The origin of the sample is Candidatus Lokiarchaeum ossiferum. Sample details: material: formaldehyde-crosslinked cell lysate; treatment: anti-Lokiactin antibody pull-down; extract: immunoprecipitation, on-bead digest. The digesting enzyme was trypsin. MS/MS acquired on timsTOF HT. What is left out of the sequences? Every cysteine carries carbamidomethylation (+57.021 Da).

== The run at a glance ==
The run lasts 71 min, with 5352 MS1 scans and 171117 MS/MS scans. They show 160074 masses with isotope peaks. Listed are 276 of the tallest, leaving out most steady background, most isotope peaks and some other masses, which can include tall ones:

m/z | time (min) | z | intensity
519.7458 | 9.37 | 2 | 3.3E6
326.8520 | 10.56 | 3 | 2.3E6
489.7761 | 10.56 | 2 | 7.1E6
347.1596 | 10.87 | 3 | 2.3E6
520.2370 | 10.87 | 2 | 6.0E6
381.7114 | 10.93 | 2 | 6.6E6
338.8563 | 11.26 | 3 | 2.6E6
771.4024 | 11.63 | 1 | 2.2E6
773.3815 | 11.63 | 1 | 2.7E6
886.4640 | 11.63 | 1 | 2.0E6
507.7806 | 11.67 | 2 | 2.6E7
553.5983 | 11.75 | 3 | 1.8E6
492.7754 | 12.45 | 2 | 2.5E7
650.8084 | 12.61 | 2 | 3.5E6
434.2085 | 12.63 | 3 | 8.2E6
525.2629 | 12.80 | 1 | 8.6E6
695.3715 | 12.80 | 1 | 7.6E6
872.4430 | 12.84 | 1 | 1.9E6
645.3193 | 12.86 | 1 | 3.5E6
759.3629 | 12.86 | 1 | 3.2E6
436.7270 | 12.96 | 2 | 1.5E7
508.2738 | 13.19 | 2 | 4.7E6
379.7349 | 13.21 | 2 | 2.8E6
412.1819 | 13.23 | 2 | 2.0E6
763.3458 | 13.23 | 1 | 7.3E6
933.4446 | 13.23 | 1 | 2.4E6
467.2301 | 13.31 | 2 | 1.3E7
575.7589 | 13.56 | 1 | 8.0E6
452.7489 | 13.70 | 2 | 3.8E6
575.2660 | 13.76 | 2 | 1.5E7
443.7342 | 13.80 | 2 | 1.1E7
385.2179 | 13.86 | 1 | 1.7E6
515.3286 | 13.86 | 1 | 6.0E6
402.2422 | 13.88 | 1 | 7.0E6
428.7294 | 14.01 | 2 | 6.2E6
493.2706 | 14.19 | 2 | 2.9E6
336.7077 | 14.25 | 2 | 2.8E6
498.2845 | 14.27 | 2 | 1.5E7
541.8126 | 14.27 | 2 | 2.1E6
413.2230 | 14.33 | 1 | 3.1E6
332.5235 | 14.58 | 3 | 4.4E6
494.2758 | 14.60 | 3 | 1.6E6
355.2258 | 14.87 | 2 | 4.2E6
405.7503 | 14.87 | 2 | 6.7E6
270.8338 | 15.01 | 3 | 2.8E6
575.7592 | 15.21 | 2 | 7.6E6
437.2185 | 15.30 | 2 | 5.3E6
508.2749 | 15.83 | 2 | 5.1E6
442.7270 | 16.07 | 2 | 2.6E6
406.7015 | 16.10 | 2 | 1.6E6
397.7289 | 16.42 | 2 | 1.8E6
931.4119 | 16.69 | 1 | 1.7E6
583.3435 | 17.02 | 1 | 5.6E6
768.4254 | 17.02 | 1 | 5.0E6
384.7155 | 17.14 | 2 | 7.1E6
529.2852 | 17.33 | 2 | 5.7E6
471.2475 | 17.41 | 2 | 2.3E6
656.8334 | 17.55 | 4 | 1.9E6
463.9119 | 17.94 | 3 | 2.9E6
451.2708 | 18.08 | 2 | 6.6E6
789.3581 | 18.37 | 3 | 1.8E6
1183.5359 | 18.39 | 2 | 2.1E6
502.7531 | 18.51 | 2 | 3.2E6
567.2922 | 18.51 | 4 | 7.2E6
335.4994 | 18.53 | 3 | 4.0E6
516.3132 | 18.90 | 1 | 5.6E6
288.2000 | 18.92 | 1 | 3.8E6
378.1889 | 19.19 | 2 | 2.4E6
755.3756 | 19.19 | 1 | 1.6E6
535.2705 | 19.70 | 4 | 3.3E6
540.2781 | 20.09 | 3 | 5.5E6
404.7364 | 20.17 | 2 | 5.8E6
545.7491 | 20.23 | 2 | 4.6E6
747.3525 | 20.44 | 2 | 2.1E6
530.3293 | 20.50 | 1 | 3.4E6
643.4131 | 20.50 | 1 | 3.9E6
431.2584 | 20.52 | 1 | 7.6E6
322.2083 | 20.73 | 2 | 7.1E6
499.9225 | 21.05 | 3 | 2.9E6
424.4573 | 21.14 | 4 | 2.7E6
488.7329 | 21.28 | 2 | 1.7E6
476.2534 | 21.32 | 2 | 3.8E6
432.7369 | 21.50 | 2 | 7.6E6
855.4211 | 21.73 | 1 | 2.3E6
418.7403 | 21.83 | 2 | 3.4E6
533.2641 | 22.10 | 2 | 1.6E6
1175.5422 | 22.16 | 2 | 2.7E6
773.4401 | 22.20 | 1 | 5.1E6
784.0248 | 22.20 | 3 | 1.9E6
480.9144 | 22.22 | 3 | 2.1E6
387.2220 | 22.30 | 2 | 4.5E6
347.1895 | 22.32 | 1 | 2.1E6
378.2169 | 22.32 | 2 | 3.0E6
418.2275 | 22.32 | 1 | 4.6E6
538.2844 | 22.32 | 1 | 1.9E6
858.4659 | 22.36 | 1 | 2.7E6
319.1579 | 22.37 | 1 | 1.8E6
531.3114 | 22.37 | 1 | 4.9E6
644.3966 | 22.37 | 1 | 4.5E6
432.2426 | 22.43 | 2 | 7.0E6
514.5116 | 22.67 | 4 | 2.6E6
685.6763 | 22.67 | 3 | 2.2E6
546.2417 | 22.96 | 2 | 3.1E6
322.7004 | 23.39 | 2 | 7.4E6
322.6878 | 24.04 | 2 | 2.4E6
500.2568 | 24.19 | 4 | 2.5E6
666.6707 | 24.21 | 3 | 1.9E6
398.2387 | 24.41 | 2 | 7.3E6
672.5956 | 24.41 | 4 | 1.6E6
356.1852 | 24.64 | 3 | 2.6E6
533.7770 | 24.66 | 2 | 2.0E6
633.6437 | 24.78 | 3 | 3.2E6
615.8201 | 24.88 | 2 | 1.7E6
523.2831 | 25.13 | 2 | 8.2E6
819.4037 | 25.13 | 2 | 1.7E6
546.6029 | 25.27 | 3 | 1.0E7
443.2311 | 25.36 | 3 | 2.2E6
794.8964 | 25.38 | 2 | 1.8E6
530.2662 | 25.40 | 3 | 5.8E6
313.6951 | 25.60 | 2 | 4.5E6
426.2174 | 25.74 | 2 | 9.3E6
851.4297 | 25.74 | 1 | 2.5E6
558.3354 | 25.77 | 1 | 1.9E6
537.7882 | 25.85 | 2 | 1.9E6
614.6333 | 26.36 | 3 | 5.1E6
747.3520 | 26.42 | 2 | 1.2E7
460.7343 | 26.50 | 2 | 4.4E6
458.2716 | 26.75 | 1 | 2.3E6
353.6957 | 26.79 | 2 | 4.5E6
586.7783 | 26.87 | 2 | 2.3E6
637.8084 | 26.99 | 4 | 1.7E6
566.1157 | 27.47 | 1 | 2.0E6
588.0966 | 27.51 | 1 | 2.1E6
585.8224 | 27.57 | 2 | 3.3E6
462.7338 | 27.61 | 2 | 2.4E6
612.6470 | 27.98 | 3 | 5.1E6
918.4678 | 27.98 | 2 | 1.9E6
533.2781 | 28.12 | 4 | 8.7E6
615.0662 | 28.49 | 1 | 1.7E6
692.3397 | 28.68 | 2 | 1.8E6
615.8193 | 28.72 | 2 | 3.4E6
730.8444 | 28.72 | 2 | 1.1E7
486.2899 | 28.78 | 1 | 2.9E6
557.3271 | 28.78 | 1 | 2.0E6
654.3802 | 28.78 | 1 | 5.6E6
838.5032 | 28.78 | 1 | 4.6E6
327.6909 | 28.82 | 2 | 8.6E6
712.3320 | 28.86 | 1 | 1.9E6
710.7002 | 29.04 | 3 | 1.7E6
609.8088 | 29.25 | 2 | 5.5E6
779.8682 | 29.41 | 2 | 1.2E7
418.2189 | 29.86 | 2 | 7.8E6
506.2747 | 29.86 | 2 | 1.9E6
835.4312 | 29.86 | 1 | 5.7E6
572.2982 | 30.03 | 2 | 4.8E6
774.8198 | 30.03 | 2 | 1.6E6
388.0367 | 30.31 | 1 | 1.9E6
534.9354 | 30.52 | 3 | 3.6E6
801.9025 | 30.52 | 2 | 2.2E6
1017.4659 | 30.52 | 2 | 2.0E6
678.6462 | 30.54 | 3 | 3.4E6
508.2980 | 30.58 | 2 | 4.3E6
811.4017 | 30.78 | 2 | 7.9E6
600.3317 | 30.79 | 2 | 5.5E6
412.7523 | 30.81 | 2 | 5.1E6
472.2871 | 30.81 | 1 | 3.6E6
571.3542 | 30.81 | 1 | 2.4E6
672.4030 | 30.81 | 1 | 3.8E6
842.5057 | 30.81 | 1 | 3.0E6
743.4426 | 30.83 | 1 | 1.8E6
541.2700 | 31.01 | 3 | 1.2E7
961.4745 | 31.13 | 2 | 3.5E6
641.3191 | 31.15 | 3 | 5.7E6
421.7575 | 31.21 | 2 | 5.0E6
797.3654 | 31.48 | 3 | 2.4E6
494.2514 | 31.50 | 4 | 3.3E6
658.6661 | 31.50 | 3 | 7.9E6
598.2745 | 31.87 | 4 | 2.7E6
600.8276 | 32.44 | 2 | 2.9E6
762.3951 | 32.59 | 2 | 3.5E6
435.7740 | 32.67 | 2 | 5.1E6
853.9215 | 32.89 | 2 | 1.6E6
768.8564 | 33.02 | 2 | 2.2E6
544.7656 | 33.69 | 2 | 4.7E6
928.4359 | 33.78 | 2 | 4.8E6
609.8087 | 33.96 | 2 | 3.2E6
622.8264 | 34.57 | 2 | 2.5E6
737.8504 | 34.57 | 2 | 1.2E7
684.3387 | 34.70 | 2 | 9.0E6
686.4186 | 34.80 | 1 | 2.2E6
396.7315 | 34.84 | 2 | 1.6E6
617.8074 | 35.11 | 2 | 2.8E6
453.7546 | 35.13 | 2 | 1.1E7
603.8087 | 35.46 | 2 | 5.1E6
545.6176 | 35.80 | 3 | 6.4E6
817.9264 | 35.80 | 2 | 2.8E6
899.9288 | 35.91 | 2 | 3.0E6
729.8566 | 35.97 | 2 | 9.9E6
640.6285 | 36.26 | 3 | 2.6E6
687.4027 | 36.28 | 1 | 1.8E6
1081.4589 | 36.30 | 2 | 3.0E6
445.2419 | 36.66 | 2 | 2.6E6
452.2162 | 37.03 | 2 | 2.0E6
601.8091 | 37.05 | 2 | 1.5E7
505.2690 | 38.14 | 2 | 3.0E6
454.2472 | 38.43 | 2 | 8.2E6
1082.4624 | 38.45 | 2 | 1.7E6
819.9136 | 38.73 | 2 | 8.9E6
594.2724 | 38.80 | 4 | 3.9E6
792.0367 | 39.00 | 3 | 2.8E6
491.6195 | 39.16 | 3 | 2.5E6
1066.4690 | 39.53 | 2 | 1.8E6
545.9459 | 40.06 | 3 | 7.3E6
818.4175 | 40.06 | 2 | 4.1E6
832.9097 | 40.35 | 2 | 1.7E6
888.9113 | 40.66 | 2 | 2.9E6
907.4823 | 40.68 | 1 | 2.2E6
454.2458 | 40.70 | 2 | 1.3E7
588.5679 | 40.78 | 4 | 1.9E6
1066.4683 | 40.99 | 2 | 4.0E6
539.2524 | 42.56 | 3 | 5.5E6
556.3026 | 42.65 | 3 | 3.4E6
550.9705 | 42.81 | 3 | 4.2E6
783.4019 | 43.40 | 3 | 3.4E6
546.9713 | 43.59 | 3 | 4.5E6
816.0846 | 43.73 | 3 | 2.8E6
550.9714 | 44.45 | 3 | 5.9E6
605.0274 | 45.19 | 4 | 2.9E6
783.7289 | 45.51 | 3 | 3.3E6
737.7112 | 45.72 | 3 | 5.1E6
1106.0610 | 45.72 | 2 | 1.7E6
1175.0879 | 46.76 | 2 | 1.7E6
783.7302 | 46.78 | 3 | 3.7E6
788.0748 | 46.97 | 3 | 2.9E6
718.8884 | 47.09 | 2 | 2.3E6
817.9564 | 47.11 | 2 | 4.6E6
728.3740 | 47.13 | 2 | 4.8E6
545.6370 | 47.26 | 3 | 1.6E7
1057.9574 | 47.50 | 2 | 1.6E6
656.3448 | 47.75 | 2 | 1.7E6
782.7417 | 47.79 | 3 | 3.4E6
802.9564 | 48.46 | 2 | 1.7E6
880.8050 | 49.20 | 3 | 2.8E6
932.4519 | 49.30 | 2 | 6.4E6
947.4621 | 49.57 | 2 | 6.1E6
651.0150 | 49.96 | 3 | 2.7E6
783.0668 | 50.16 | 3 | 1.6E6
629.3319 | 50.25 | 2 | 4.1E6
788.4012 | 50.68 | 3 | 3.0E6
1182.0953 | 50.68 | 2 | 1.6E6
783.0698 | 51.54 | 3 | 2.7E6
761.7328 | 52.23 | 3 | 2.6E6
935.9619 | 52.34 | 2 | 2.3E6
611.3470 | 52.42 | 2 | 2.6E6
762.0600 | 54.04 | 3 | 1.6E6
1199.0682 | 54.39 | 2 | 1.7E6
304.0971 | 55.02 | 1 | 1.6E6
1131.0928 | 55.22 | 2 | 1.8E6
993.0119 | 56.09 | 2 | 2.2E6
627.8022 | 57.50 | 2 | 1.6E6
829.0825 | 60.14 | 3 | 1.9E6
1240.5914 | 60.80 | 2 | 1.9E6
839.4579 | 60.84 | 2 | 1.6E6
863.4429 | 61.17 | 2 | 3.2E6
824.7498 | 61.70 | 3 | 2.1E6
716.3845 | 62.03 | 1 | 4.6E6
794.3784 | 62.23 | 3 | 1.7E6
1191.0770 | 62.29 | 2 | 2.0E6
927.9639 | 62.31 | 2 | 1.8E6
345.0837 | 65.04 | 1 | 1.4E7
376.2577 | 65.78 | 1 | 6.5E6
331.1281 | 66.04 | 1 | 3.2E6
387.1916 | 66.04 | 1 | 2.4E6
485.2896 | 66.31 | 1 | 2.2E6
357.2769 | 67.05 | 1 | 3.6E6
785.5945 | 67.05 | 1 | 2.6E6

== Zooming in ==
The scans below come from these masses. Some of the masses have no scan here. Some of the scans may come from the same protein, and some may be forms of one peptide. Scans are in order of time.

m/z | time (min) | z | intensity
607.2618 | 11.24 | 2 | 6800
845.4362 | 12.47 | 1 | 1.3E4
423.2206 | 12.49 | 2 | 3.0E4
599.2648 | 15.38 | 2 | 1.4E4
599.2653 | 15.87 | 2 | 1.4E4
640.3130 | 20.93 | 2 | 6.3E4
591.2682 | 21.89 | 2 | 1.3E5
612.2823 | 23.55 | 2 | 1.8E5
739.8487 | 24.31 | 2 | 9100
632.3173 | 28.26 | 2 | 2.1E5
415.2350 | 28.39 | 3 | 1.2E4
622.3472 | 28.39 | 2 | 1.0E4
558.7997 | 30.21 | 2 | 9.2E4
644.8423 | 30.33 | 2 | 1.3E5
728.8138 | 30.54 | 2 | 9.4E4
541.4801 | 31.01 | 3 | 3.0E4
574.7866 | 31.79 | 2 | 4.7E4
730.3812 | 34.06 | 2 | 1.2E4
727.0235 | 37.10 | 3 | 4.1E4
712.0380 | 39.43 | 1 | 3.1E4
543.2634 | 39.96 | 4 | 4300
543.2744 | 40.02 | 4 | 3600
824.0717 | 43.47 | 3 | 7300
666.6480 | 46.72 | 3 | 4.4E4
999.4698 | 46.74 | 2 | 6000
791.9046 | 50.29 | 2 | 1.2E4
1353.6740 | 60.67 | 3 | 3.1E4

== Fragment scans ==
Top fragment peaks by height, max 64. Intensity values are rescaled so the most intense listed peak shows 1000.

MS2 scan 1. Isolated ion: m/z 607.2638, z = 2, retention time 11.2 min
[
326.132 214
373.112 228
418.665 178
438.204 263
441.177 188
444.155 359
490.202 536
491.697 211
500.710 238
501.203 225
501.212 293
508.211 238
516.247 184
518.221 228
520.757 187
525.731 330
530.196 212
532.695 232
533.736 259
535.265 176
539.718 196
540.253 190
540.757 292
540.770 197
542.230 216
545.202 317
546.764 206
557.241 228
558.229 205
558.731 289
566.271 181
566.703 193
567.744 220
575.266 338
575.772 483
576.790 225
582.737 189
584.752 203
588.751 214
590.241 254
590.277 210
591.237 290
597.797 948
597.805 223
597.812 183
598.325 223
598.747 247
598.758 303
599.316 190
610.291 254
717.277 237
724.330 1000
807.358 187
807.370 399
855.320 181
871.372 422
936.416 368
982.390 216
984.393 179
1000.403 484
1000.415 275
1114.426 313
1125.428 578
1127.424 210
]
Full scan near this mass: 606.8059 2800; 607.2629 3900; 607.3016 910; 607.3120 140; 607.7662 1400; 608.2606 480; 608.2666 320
ID: VNEM(+15.99)NATM(+15.99)GSK (99%)
Matched peaks:
y4	438.204
y6	610.291
y7	724.330
y8	871.372
y9	1000.403
y9²⁺	500.710
b4	490.202
y8-CH4SO	807.370
y9-CH4SO	936.416
y9-H2O	982.390
y9-H2O²⁺	491.697
b3-NH3	326.132
parent-CH4SO²⁺	575.266
parent-NH3²⁺	598.747
y9²⁺ 13C	501.212
parent-CH4SO²⁺ 13C	575.772

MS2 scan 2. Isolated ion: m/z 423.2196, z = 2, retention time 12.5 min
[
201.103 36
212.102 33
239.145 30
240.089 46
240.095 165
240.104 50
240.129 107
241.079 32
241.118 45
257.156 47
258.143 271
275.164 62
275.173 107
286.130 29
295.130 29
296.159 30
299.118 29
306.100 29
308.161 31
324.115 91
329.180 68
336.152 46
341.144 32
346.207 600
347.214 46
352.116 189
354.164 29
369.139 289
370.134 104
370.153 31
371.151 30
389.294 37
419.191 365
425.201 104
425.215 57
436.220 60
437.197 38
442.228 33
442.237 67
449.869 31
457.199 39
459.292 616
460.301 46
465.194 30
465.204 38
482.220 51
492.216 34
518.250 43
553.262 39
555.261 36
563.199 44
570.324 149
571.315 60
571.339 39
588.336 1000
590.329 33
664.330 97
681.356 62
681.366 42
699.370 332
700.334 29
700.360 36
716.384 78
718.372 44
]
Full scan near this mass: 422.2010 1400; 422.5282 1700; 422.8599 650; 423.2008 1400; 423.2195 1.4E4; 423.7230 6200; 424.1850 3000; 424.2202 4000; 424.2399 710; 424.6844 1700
ID: EQELAQK (99%)
Matched peaks:
y2	275.173
y3	346.207
y4	459.292
y5	588.336
y6	716.384
y2-NH3	258.143
y3-NH3	329.180
y5-H2O	570.324
y5-NH3	571.315
y6-NH3	699.370
b2-H2O	240.095
b2-NH3	241.079
b3-H2O	369.139
b4-H2O	482.220
b5-H2O	553.262
int. QELA	442.228

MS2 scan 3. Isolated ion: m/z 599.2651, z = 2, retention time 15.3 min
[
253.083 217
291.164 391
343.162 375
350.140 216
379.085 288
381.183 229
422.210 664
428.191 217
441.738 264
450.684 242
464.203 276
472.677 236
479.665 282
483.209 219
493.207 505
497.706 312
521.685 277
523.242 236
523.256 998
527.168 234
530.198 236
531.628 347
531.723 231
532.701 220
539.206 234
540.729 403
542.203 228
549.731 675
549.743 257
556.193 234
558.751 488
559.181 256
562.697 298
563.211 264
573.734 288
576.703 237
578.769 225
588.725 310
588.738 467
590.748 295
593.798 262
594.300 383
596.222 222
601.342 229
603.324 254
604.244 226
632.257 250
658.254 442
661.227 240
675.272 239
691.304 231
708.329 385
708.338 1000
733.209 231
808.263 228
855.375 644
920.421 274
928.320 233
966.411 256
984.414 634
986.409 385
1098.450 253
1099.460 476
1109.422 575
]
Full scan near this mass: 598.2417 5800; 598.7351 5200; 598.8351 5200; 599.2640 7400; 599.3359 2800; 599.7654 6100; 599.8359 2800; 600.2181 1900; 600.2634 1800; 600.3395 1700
Compared with scan 1, the neutral mass is about 16.00 Da lighter. Moved by the same mass: that scan's y4 to 422.210, y6 to 594.300, y7 to 708.338, y8 to 855.375, y9 to 984.414.
ID: VNEM(+15.99)NATMGSK (99%)
Matched peaks:
y3	291.164
y4	422.210
y5	523.256
y6	594.300
y7	708.338
y8	855.375
y8²⁺	428.191
y9	984.414
y10	1098.450
y10²⁺	549.731
b3	343.162
b5	604.244
b6	675.272
y7-NH3	691.304
y9-CH4SO	920.421
y9-H2O	966.411
y10-H2O²⁺	540.729
b6-NH3	658.254
parent-NH3²⁺	590.748

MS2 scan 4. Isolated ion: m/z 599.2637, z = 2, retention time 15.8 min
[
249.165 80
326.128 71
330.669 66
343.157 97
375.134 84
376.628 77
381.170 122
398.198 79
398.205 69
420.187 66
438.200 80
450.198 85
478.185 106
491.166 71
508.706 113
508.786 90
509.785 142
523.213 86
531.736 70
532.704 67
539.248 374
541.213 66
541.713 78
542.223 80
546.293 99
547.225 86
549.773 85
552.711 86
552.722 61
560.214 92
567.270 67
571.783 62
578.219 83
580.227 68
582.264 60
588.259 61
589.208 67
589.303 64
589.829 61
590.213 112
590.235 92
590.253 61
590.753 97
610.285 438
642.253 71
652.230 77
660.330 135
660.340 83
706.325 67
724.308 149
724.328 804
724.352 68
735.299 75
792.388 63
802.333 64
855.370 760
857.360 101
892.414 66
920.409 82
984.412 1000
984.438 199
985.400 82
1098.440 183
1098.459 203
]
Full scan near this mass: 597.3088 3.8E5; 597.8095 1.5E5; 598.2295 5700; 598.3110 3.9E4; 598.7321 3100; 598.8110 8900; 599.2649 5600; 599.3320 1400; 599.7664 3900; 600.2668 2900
The same precursor as scan 3. A modification may sit on another residue here, which would move the fragments between the two sites. Recurring here: scan 3's b3, y8, y9 and y10.
ID: VNEMNATM(+15.99)GSK (99%)
Matched peaks:
y4	438.200
y5	539.248
y6	610.285
y7	724.328
y8	855.370
y9	984.412
y10	1098.459
b3	343.157
y4-H2O	420.187
y7-CH4SO	660.330
y7-H2O	706.325
y9-CH4SO	920.409
y10-NH3²⁺	541.213
b6-NH3	642.253
parent-CH4SO²⁺	567.270
parent-H2O²⁺	590.253
parent-NH3²⁺	590.753
int. NEM	375.134
y10-NH3²⁺ 13C	541.713

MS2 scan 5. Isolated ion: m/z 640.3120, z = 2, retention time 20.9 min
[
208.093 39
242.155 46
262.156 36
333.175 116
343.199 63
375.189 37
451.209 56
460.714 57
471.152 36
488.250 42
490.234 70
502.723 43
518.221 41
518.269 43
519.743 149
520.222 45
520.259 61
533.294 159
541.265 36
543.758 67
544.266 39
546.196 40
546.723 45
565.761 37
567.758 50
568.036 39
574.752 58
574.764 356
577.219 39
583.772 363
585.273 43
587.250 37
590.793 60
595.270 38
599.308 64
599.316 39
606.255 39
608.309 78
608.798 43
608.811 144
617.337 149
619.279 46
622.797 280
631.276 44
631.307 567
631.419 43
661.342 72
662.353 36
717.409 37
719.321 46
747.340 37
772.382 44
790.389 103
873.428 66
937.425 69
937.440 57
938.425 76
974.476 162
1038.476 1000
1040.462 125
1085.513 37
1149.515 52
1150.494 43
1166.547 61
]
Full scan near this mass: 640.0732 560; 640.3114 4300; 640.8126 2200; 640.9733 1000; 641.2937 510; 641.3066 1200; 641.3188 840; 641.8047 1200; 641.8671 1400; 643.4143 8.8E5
ID: IQTM(+15.99)EQSLGEK (99%)
Matched peaks:
y3	333.175
y5	533.294
y6	661.342
y7	790.389
y8	937.425
y9	1038.476
y9²⁺	519.743
y10	1166.547
y10²⁺	583.772
b3	343.199
b4	490.234
b5	619.279
b6	747.340
y7-H2O	772.382
y8-CH4SO	873.428
y9-CH4SO	974.476
y10-NH3	1149.515
y10-H2O²⁺	574.764
parent-H2O²⁺	631.307
y8 13C	938.425

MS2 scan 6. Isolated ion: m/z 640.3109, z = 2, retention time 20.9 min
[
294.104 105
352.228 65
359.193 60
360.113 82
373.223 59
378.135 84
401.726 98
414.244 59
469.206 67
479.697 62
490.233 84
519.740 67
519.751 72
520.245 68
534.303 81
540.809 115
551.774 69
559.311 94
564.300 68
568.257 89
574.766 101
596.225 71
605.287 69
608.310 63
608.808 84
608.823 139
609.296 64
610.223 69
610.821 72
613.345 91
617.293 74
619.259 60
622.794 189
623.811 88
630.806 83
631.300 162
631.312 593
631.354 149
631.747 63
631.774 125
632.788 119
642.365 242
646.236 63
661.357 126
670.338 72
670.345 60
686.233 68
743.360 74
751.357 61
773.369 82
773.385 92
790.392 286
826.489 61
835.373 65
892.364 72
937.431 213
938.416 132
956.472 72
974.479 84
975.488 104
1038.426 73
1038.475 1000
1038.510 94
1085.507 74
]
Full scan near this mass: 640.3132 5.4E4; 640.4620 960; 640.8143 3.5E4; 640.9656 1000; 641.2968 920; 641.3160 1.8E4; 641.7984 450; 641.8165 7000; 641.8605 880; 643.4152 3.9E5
Same precursor as scan 5 and at about the same time. Recurring here: that scan's b4, y6, y7, y8, y9 and y9²⁺.
ID: IQTM(+15.99)EQSLGEK (90%)
Matched peaks:
y6	661.357
y7	790.392
y8	937.431
y9	1038.475
y9²⁺	519.740
b4	490.233
y7-NH3	773.369
y9-CH4SO	974.479
y10-H2O²⁺	574.766
parent-CH4SO²⁺	608.310
parent-H2O²⁺	631.312
int. TM(+15.99)E	378.135
y9²⁺ 13C	520.245
parent-CH4SO²⁺ 13C	608.808
y9-CH4SO 13C	975.488

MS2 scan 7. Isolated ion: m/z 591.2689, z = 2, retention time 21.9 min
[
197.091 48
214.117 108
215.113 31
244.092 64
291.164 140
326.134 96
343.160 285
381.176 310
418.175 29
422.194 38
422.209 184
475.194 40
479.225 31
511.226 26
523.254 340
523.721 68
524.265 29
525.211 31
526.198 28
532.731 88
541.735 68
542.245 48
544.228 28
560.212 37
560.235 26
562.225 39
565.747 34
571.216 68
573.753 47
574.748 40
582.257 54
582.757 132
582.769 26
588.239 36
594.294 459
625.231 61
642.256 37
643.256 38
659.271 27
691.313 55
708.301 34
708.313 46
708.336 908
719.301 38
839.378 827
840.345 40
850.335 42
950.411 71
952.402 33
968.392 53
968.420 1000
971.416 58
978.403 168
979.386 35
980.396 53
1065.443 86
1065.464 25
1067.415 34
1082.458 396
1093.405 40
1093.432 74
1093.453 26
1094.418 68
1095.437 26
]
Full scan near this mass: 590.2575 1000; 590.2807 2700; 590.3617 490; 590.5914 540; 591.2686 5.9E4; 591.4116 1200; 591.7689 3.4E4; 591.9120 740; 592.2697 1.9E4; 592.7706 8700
Compared with scan 4, this peptide measures about 15.99 Da lighter. Recurring here: scan 4's b3. Shifted by that mass: that scan's y4 to 422.209, y5 to 523.254, y6 to 594.294, y7 to 708.336, y8 to 839.378.
ID: VNEMNATMGSK (99%)
Matched peaks:
y3	291.164
y4	422.209
y5	523.254
y6	594.294
y7	708.336
y8	839.378
y9	968.420
y10	1082.458
y10²⁺	541.735
b2	214.117
b3	343.160
b5	588.239
b6	659.271
y7-NH3	691.313
y9-H2O	950.411
y10-NH3	1065.443
y10-H2O²⁺	532.731
b2-NH3	197.091
b3-NH3	326.134
b5-NH3	571.216
b6-NH3	642.256
parent-H2O²⁺	582.257
parent-NH3²⁺	582.757
int. NE	244.092
int. MNAT	418.175

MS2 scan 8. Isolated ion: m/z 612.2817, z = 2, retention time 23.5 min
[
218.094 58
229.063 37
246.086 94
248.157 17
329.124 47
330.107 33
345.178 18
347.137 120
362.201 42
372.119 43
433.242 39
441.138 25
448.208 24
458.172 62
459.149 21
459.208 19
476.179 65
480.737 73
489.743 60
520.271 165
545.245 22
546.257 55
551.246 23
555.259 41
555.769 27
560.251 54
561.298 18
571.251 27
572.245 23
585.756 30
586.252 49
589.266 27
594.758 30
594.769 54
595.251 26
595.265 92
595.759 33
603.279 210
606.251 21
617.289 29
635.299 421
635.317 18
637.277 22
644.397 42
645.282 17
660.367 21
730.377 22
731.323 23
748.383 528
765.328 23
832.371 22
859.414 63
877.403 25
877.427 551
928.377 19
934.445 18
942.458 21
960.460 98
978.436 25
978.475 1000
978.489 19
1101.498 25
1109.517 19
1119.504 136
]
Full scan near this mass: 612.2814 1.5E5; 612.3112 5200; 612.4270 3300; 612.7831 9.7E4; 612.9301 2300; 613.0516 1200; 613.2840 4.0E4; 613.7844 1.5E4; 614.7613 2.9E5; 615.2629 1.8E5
ID: NMTELDSANTK (99%)
Matched peaks:
y2	248.157
y3	362.201
y4	433.242
y5	520.271
y6	635.299
y7	748.383
y8	877.427
y9	978.475
y9²⁺	489.743
y10	1109.517
y10²⁺	555.259
b2	246.086
b3	347.137
b4	476.179
b5	589.266
y3-NH3	345.178
y6-H2O	617.289
y7-H2O	730.377
y8-H2O	859.414
y9-H2O	960.460
y9-H2O²⁺	480.737
y10-H2O²⁺	546.257
b2-NH3	229.063
b3-H2O	329.124
b3-NH3	330.107
b4-H2O	458.172
b4-NH3	459.149
b5-H2O	571.251
b5-NH3	572.245
a2	218.094
parent-H2O²⁺	603.279
int. TELD	459.208

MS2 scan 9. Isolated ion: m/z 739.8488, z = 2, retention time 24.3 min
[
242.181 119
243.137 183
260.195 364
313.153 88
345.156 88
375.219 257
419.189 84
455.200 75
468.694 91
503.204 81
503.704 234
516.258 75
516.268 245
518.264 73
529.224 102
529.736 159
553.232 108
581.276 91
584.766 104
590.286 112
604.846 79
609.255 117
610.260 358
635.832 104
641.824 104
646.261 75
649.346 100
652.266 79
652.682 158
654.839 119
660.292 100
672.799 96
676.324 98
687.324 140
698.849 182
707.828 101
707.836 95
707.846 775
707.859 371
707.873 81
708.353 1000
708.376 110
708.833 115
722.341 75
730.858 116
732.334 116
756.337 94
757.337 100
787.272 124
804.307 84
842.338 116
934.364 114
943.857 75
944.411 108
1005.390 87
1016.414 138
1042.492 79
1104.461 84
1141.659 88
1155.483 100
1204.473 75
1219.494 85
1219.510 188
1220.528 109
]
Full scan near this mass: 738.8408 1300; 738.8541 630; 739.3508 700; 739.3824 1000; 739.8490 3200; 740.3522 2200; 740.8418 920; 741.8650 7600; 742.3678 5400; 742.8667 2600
ID: RVCPM(+15.99)CNAVDIK (90%)
Matched peaks:
y2	260.195
y3	375.219
b5	660.292
b7	934.364
b8²⁺	503.204
b9	1104.461
b10	1219.494
parent-CH4SO²⁺	707.846
parent-CH4SO²⁺ 13C	708.353

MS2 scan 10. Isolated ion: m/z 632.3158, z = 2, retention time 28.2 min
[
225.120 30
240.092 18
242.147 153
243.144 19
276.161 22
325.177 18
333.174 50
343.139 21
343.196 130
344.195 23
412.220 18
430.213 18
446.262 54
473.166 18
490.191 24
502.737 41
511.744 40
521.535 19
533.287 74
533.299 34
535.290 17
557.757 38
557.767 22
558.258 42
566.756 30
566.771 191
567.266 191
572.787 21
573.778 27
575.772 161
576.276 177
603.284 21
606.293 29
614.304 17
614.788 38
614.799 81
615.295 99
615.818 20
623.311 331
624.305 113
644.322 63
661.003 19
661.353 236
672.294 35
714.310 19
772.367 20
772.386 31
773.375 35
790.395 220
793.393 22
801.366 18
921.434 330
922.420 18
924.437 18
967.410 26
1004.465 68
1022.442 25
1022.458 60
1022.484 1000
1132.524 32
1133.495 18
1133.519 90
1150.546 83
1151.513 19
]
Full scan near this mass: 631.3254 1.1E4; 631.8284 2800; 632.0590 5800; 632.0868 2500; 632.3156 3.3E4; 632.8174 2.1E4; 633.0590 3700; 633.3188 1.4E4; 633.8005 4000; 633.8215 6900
Compared with scan 6, this peptide measures about 15.99 Da lighter. The peaks in common include scan 6's y6 and y7. Shifted by that mass, divided by the ion's charge: that scan's y8 to 921.434, y9 to 1022.484, y9²⁺ to 511.744.
ID: IQTMEQSLGEK (99%)
Matched peaks:
y3	333.174
y4	446.262
y5	533.299
y6	661.353
y7	790.395
y8	921.434
y9	1022.484
y9²⁺	511.744
y10	1150.546
y10²⁺	575.772
b2	242.147
b3	343.196
b5	603.284
y6-NH3	644.322
y7-H2O	772.386
y7-NH3	773.375
y9-H2O	1004.465
y9-H2O²⁺	502.737
y10-H2O	1132.524
y10-NH3	1133.519
y10-H2O²⁺	566.771
y10-NH3²⁺	567.266
b2-NH3	225.120
b6-NH3	714.310
parent-H2O²⁺	623.311
y10²⁺ 13C	576.276

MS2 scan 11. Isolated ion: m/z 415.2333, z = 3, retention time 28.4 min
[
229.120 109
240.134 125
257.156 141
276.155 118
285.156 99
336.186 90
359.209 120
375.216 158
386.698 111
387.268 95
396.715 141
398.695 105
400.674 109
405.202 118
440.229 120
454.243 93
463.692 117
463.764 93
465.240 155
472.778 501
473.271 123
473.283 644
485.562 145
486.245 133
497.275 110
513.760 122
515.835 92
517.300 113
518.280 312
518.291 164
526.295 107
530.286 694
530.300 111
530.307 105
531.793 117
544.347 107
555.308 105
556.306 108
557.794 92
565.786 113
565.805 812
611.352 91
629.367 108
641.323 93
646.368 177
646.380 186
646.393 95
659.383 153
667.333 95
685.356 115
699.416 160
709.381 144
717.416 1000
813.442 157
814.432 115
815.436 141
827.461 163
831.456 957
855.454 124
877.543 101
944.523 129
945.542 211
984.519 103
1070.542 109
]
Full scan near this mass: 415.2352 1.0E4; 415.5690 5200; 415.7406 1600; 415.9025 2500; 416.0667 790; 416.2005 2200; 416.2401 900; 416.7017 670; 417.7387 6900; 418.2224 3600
ID: IADLNAKLEEK (99%)
Matched peaks:
y2	276.155
y4	518.280
y5	646.380
y6	717.416
y6²⁺	359.209
y7	831.456
y8²⁺	472.778
y9²⁺	530.286
y10²⁺	565.805
y7-H2O	813.442
y7-NH3	814.432
y8-H2O²⁺	463.764
b7-NH3	709.381
int. DL	229.120

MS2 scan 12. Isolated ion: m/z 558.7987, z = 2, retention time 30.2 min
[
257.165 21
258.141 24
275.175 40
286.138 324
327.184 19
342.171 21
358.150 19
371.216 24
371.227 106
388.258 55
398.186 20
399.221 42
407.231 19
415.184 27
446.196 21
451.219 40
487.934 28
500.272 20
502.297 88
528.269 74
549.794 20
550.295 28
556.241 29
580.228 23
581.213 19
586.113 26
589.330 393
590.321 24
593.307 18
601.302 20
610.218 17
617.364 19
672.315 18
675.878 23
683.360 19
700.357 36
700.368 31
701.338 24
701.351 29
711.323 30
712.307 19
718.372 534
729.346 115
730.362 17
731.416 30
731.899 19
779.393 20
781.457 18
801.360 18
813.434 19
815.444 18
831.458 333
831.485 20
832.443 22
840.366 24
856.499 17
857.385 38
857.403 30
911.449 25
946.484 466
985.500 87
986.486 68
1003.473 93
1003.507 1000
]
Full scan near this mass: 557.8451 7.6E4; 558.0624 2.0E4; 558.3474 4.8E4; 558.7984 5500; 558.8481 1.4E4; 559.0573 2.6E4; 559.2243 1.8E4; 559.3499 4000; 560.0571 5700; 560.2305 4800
ID: IGDLESNLQK (99%)
Matched peaks:
y2	275.175
y3	388.258
y4	502.297
y5	589.330
y6	718.372
y7	831.458
y8	946.484
y9	1003.507
b3	286.138
b4	399.221
b5	528.269
b7	729.346
y3-NH3	371.227
y6-H2O	700.368
y6-NH3	701.351
y7-H2O	813.434
y7-H2O²⁺	407.231
y9-H2O	985.500
y9-NH3	986.486
b7-H2O	711.323
b7-NH3	712.307
a3	258.141
a5	500.272
parent-H2O²⁺	549.794
parent-NH3²⁺	550.295
int. GDLE	415.184

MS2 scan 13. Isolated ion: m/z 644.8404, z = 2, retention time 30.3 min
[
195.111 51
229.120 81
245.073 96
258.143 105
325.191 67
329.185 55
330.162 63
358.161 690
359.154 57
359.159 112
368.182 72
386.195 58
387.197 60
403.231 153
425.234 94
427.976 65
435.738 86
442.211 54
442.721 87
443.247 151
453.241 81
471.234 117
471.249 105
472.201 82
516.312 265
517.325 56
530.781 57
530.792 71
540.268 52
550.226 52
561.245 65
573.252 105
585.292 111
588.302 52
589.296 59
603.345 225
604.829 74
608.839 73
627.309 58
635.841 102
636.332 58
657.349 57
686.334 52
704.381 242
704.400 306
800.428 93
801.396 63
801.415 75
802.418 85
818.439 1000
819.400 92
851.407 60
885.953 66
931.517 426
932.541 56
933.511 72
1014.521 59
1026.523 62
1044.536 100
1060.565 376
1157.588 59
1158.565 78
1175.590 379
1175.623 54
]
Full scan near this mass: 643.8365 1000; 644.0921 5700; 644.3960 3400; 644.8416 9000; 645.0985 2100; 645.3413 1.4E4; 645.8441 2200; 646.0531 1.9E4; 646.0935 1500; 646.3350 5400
ID: IDELNTSLQQK (99%)
Matched peaks:
y3	403.231
y4	516.312
y5	603.345
y6	704.400
y7	818.439
y8	931.517
y9	1060.565
y9²⁺	530.781
y10	1175.590
y10²⁺	588.302
b2	229.120
b3	358.161
b4	471.249
b5	585.292
b6	686.334
b9	1014.521
y2-NH3	258.143
y7-H2O	800.428
y7-NH3	801.415
y10-H2O	1157.588
y10-NH3	1158.565
b4-H2O	453.241
a3	330.162
a4	443.247
parent-H2O²⁺	635.841
parent-NH3²⁺	636.332
int. LNT	329.185
int. DELN	472.201

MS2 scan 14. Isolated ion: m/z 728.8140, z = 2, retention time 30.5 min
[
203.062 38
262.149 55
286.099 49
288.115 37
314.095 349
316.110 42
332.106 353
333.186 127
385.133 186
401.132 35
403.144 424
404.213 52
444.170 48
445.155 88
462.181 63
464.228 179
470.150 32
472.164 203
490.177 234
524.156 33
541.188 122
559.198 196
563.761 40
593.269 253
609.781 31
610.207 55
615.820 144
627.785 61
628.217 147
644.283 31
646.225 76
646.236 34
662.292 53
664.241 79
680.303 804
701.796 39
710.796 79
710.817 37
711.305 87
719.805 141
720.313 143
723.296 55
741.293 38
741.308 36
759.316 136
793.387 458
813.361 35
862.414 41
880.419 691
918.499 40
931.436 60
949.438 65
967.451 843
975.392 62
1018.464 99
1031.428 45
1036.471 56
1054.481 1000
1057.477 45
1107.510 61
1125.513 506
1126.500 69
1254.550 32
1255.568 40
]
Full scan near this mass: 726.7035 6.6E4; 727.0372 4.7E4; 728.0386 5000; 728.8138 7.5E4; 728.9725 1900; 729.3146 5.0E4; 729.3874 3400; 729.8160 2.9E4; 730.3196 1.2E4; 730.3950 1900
ID: DSEASSSLSEMASR (99%)
Matched peaks:
y2	262.149
y3	333.186
y4	464.228
y5	593.269
y6	680.303
y7	793.387
y8	880.419
y9	967.451
y10	1054.481
y11	1125.513
y12	1254.550
y12²⁺	627.785
b2	203.062
b3	332.106
b4	403.144
b5	490.177
b7	664.241
y6-H2O	662.292
y8-H2O	862.414
y9-H2O	949.438
y10-H2O	1036.471
y11-H2O	1107.510
b3-H2O	314.095
b4-H2O	385.133
b5-H2O	472.164
b6-H2O	559.198
b7-H2O	646.236
b8-H2O	759.316
b10-H2O	975.392
a5	462.181
parent-H2O²⁺	719.805

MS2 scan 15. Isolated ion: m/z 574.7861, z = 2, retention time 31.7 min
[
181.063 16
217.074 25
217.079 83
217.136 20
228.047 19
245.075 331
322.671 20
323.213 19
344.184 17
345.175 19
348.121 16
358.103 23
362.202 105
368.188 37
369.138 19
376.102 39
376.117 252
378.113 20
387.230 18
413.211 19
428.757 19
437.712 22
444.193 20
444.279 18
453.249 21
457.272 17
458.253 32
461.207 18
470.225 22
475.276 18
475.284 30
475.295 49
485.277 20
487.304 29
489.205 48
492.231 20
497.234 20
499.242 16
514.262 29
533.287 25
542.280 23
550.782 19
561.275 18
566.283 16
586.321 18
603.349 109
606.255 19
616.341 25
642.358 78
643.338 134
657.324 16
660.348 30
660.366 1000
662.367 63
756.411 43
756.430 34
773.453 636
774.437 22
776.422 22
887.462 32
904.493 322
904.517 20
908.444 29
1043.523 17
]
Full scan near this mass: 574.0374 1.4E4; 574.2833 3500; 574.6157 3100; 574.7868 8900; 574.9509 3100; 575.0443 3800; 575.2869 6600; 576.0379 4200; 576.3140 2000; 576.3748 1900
ID: DEMIGQLNTK (99%)
Matched peaks:
y3	362.202
y4	475.284
y5	603.349
y6	660.366
y7	773.453
y7²⁺	387.230
y8	904.493
b2	245.075
b3	376.117
b4	489.205
y3-NH3	345.175
y4-H2O	457.272
y4-NH3	458.253
y5-NH3	586.321
y6-H2O	642.358
y6-NH3	643.338
y7-NH3	756.430
y8-NH3	887.462
b3-H2O	358.103
a2	217.079
a3	348.121
a4	461.207
int. GQLN	413.211

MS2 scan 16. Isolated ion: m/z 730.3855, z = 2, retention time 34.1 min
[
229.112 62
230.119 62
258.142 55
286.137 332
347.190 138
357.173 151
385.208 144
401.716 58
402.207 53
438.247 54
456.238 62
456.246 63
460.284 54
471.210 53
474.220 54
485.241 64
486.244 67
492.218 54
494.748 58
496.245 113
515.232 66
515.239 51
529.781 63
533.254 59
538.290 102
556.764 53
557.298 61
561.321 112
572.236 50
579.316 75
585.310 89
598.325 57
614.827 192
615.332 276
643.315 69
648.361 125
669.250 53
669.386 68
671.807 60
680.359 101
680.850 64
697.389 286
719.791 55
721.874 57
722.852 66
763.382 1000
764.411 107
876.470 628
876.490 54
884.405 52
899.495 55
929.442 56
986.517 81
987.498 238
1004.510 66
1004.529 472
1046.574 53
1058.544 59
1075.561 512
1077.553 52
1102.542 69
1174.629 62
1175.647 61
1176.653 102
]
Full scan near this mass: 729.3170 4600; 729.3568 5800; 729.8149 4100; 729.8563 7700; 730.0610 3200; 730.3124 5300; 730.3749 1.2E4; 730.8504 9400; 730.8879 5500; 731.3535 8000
ID: VGEVAQLN(+0.98)STIEAK (99%)
Matched peaks:
y3	347.190
y4	460.284
y5	561.321
y6	648.361
y7	763.382
y8	876.470
y9	1004.529
y10	1075.561
y10²⁺	538.290
y11	1174.629
y13²⁺	680.850
b3	286.137
b4	385.208
b5	456.246
b7	697.389
y9-H2O	986.517
y9-NH3	987.498
y10-NH3	1058.544
y10-NH3²⁺	529.781
y11-NH3²⁺	579.316
b7-NH3	680.359
a3	258.142
parent-NH3²⁺	721.874

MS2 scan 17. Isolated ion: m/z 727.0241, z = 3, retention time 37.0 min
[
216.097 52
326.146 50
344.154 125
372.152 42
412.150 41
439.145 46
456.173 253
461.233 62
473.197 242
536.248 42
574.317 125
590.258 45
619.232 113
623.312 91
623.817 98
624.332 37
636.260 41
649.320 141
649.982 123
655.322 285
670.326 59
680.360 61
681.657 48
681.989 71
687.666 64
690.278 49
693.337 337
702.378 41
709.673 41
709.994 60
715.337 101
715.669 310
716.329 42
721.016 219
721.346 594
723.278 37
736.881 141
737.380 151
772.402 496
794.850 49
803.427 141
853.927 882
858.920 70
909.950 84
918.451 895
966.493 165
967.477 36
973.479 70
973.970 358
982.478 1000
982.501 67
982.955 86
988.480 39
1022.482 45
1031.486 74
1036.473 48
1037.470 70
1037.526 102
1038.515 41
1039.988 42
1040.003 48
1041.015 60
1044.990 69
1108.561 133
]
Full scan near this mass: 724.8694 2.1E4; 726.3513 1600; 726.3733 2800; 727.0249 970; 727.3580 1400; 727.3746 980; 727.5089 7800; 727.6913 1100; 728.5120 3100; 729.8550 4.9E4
ID: TNQEYANLHAAYTQIGQEK (99%)
Matched peaks:
y4	461.233
y5	574.317
y6	702.378
y7	803.427
y8	966.493
y9	1037.526
y10	1108.561
y11²⁺	623.312
y13²⁺	736.881
y14²⁺	772.402
y15²⁺	853.927
y16²⁺	918.451
y17²⁺	982.478
y17³⁺	655.322
y18³⁺	693.337
b2	216.097
b3	344.154
b4	473.197
b5	636.260
b9²⁺	536.248
y16-NH3²⁺	909.950
y17-H2O²⁺	973.479
y17-NH3²⁺	973.970
b3-H2O	326.146
b4-NH3	456.173
b5-NH3	619.232
b6-NH3	690.278
b14-NH3²⁺	794.850
parent-H2O³⁺	721.016
parent-NH3³⁺	721.346
int. NQE	372.152
y11²⁺ 13C	623.817
y13²⁺ 13C	737.380

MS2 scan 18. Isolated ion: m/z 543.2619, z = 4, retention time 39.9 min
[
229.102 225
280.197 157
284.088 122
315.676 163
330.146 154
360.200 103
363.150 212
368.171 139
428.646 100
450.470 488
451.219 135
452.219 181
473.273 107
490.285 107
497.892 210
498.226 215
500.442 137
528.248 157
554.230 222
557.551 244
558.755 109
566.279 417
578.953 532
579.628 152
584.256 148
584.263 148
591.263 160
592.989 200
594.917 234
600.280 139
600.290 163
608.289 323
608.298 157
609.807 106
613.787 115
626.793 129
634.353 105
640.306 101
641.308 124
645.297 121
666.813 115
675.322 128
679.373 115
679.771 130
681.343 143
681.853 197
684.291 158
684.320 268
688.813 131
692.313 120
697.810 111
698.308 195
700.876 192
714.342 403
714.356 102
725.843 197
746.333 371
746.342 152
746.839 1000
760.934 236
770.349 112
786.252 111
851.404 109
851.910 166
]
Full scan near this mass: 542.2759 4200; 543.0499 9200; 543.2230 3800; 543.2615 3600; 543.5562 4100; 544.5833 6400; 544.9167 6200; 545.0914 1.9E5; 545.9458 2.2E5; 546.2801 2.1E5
ID: ELEPPIPDVGEYHM(+15.99)DTRR (35%)
Matched peaks:
y10²⁺	640.306
y11²⁺	697.810
y12²⁺	746.333
y12³⁺	497.892
y14²⁺	851.404
y15³⁺	600.290
y15⁴⁺	450.470
b5	566.279
b6	679.373
y10-CH4SO²⁺	608.298
y11-H2O²⁺	688.813
y12-CH4SO²⁺	714.342
b4-H2O	451.219
y12³⁺ 13C	498.226
y14²⁺ 13C	851.910

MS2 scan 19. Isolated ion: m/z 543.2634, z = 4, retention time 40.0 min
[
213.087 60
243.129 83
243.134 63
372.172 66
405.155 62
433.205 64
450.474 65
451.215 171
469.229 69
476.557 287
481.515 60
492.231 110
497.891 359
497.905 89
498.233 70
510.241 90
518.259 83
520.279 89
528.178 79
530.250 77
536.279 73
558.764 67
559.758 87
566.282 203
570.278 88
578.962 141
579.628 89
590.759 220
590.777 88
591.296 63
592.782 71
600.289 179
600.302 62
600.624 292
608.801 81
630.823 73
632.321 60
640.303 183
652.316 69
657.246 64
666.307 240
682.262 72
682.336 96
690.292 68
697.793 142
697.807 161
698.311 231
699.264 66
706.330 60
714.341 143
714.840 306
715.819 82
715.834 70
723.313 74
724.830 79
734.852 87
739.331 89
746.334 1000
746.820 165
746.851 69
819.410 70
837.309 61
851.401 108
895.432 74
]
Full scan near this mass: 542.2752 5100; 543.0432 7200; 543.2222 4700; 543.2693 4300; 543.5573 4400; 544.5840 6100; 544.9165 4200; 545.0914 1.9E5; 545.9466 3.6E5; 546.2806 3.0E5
ID: ELEPPIPDVGEYHM(+15.99)DTRR (90%)
Matched peaks:
y9²⁺	590.759
y10²⁺	640.303
y11²⁺	697.807
y12²⁺	746.334
y12³⁺	497.891
y14²⁺	851.401
y15³⁺	600.289
b2	243.134
b3	372.172
b4	469.229
b5	566.282
y9-CH4SO²⁺	558.764
b4-H2O	451.215
int. PPIPD	520.279
y15³⁺ 13C	600.624
y11²⁺ 13C	698.311

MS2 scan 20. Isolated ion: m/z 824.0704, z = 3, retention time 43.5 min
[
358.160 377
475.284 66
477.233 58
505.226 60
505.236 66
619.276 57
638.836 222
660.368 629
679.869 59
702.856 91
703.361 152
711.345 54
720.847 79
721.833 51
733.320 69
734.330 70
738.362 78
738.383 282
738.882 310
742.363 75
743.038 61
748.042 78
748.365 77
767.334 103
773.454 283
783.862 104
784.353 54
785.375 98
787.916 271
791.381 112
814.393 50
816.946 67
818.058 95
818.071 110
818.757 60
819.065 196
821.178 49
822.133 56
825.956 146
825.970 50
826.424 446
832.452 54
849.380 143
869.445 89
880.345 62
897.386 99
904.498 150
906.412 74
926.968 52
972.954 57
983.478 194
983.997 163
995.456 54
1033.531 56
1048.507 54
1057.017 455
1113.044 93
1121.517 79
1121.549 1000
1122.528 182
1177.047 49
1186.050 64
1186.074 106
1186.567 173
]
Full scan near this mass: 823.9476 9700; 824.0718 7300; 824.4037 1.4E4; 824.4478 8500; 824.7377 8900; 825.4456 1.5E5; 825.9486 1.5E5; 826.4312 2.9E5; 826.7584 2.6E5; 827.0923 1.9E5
Against scan 15, this peptide measures about 1321.63 Da heavier. The peaks in common include scan 15's y4, y6, y7 and y8.
ID: VEEFNNYVAQKDEMIGQLNTK (99%)
Matched peaks:
y4	475.284
y6	660.368
y7	773.454
y8	904.498
y9	1033.531
y11²⁺	638.836
y12²⁺	702.856
y13²⁺	738.383
y14²⁺	787.916
y15²⁺	869.445
y17²⁺	983.478
y18²⁺	1057.017
y19²⁺	1121.549
y20²⁺	1186.074
b3	358.160
b4	505.226
b5	619.276
b6	733.320
b8	995.456
b13²⁺	783.862
b14²⁺	849.380
y18-NH3²⁺	1048.507
y19-NH3²⁺	1113.044
y20-H2O²⁺	1177.047
a4	477.233
parent-H2O³⁺	818.071
y12²⁺ 13C	703.361
y13²⁺ 13C	738.882
y20²⁺ 13C	1186.567

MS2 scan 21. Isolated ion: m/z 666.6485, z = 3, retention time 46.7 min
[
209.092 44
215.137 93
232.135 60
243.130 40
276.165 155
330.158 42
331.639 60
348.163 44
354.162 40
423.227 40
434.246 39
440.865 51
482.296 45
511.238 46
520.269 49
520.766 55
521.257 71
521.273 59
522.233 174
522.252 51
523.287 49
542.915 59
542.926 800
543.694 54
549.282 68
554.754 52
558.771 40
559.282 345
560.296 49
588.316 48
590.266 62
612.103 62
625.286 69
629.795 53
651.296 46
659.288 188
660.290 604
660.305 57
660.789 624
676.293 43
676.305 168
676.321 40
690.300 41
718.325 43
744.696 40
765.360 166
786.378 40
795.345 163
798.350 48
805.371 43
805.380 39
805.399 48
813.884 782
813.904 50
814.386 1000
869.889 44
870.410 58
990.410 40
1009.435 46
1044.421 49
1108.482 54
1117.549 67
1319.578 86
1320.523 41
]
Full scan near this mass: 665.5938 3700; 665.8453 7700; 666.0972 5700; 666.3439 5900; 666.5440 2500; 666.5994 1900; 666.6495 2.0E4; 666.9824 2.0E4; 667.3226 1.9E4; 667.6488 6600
Relative to scan 19, this peptide measures about 172.10 Da lighter. Recurring here: that scan's b2. Shifted by that mass, divided by the ion's charge: that scan's y12²⁺ to 660.290 (y11²⁺ here), y14²⁺ to 765.360 (y13²⁺ here), y15³⁺ to 542.926 (y14³⁺ here).
ID: ELEPPIPDVGEYHMDTR (90%)
Matched peaks:
y2	276.165
y4	522.233
y5	659.288
y11	1319.578
y11²⁺	660.290
y13²⁺	765.360
y14²⁺	813.884
y14³⁺	542.926
b2	243.130
y8-H2O	990.410
y11-H2O²⁺	651.296
y14-NH3²⁺	805.371
y15-NH3²⁺	869.889
b3-H2O	354.162
a2	215.137
y11²⁺ 13C	660.789
y14²⁺ 13C	814.386

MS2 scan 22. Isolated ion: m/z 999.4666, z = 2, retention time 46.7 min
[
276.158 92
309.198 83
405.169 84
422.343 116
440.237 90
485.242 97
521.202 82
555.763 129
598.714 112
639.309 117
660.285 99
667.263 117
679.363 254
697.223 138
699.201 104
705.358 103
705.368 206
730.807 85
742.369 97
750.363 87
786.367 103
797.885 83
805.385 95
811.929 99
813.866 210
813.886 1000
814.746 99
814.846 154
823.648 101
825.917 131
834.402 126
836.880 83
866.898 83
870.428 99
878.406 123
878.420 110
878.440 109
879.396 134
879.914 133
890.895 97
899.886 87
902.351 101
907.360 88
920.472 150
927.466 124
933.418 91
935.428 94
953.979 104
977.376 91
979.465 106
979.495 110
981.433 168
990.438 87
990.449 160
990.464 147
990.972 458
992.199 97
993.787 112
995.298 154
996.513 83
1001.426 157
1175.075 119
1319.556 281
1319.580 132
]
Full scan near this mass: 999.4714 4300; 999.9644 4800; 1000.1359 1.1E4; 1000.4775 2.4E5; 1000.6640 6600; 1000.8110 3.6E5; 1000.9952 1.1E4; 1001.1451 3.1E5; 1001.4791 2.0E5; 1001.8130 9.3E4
The same neutral mass as scan 21, in a different charge state and at about the same time. Recurring here: that scan's y11, y11²⁺ and y14²⁺.
ID: ELEPPIPDVGEYHMDTR (60%)
Matched peaks:
y11	1319.580
y11²⁺	660.285
y14²⁺	813.886
y15²⁺	878.406
b6	679.363
y14-NH3²⁺	805.385
parent-H2O²⁺	990.464
parent-NH3²⁺	990.972

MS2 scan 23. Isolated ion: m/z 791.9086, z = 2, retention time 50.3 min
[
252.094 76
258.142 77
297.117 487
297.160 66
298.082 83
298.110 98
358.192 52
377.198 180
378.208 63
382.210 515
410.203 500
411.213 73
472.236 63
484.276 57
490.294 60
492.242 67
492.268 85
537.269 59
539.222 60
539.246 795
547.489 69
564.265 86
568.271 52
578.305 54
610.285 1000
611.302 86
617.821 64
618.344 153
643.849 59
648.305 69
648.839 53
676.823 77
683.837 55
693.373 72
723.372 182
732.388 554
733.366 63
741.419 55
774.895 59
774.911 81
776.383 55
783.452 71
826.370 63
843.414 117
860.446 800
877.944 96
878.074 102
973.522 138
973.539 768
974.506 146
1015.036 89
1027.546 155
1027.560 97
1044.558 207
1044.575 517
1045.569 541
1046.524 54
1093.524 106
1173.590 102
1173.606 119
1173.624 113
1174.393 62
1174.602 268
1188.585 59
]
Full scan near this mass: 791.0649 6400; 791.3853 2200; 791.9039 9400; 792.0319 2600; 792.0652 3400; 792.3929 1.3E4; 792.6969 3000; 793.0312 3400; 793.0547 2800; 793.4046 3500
ID: (-17.03)-QANLEALQNQLTEK (99%)
Matched peaks:
y3	377.198
y4	490.294
y5	618.344
y6	732.388
y7	860.446
y8	973.539
y9	1044.575
y10	1173.606
y11²⁺	643.849
b3	297.117
b4	410.203
b5	539.246
b6	610.285
b7	723.372
b10	1093.524
y2-H2O	258.142
y7-NH3	843.414
y9-NH3	1027.546
y10-H2O²⁺	578.305
b11-H2O	1188.585
a4	382.210
y9 13C	1045.569

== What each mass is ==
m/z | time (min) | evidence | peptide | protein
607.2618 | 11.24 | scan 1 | VNEM(+15.99)NATM(+15.99)GSK | Chromosome partition protein Smc (A0ABY6HYP9)
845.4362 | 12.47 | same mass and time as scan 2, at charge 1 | EQELAQK | Chromosome partition protein Smc (A0ABY6HYP9)
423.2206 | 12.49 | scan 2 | EQELAQK | Chromosome partition protein Smc (A0ABY6HYP9)
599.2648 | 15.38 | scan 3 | VNEM(+15.99)NATMGSK | Chromosome partition protein Smc (A0ABY6HYP9)
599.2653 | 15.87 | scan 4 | VNEMNATM(+15.99)GSK | Chromosome partition protein Smc (A0ABY6HYP9)
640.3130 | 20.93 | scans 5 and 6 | IQTM(+15.99)EQSLGEK | Chromosome partition protein Smc (A0ABY6HYP9)
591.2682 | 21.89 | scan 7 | VNEMNATMGSK | Chromosome partition protein Smc (A0ABY6HYP9)
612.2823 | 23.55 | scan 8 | NMTELDSANTK | Chromosome partition protein Smc (A0ABY6HYP9)
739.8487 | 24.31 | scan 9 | RVCPM(+15.99)CNAVDIK | Chromosome partition protein Smc (A0ABY6HYP9)
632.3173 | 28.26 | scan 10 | IQTMEQSLGEK | Chromosome partition protein Smc (A0ABY6HYP9)
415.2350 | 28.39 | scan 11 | IADLNAKLEEK | Chromosome partition protein Smc (A0ABY6HYP9)
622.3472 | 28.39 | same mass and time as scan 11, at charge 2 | IADLNAKLEEK | Chromosome partition protein Smc (A0ABY6HYP9)
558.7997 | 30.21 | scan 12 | IGDLESNLQK | Chromosome partition protein Smc (A0ABY6HYP9)
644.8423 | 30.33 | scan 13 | IDELNTSLQQK | Chromosome partition protein Smc (A0ABY6HYP9)
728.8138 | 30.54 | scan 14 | DSEASSSLSEMASR | Chromosome partition protein Smc (A0ABY6HYP9)
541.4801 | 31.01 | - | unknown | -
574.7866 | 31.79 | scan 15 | DEMIGQLNTK | Chromosome partition protein Smc (A0ABY6HYP9)
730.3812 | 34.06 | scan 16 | VGEVAQLN(+0.98)STIEAK | Chromosome partition protein Smc (A0ABY6HYP9)
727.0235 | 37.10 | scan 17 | TNQEYANLHAAYTQIGQEK | Chromosome partition protein Smc (A0ABY6HYP9)
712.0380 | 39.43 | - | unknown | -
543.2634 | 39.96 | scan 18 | ELEPPIPDVGEYHM(+15.99)DTRR (only a guess) | Chromosome partition protein Smc (A0ABY6HYP9), if the peptide is right
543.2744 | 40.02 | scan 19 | ELEPPIPDVGEYHM(+15.99)DTRR | Chromosome partition protein Smc (A0ABY6HYP9)
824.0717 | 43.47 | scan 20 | VEEFNNYVAQKDEMIGQLNTK | Chromosome partition protein Smc (A0ABY6HYP9)
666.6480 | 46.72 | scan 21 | ELEPPIPDVGEYHMDTR | Chromosome partition protein Smc (A0ABY6HYP9)
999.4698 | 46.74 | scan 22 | ELEPPIPDVGEYHMDTR (uncertain) | Chromosome partition protein Smc (A0ABY6HYP9), if the peptide is right
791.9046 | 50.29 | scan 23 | (-17.03)-QANLEALQNQLTEK | Chromosome partition protein Smc (A0ABY6HYP9)
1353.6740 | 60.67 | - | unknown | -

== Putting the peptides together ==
- Scans 1, 2, 3, 4, 5, 6, 7, 8, 9, 10, 11, 12, 13, 14, 15, 16, 17, 19, 20, 21 and 23: 16 peptides of Chromosome partition protein Smc (NEF87_004941, A0ABY6HYP9). These scans cover residues 30-39, 47-57, 89-107, 188-201, 205-272, 283-293, 305-311, 319-332 and 345-373 of its 404 residues. Scans 18 and 22 may belong here too.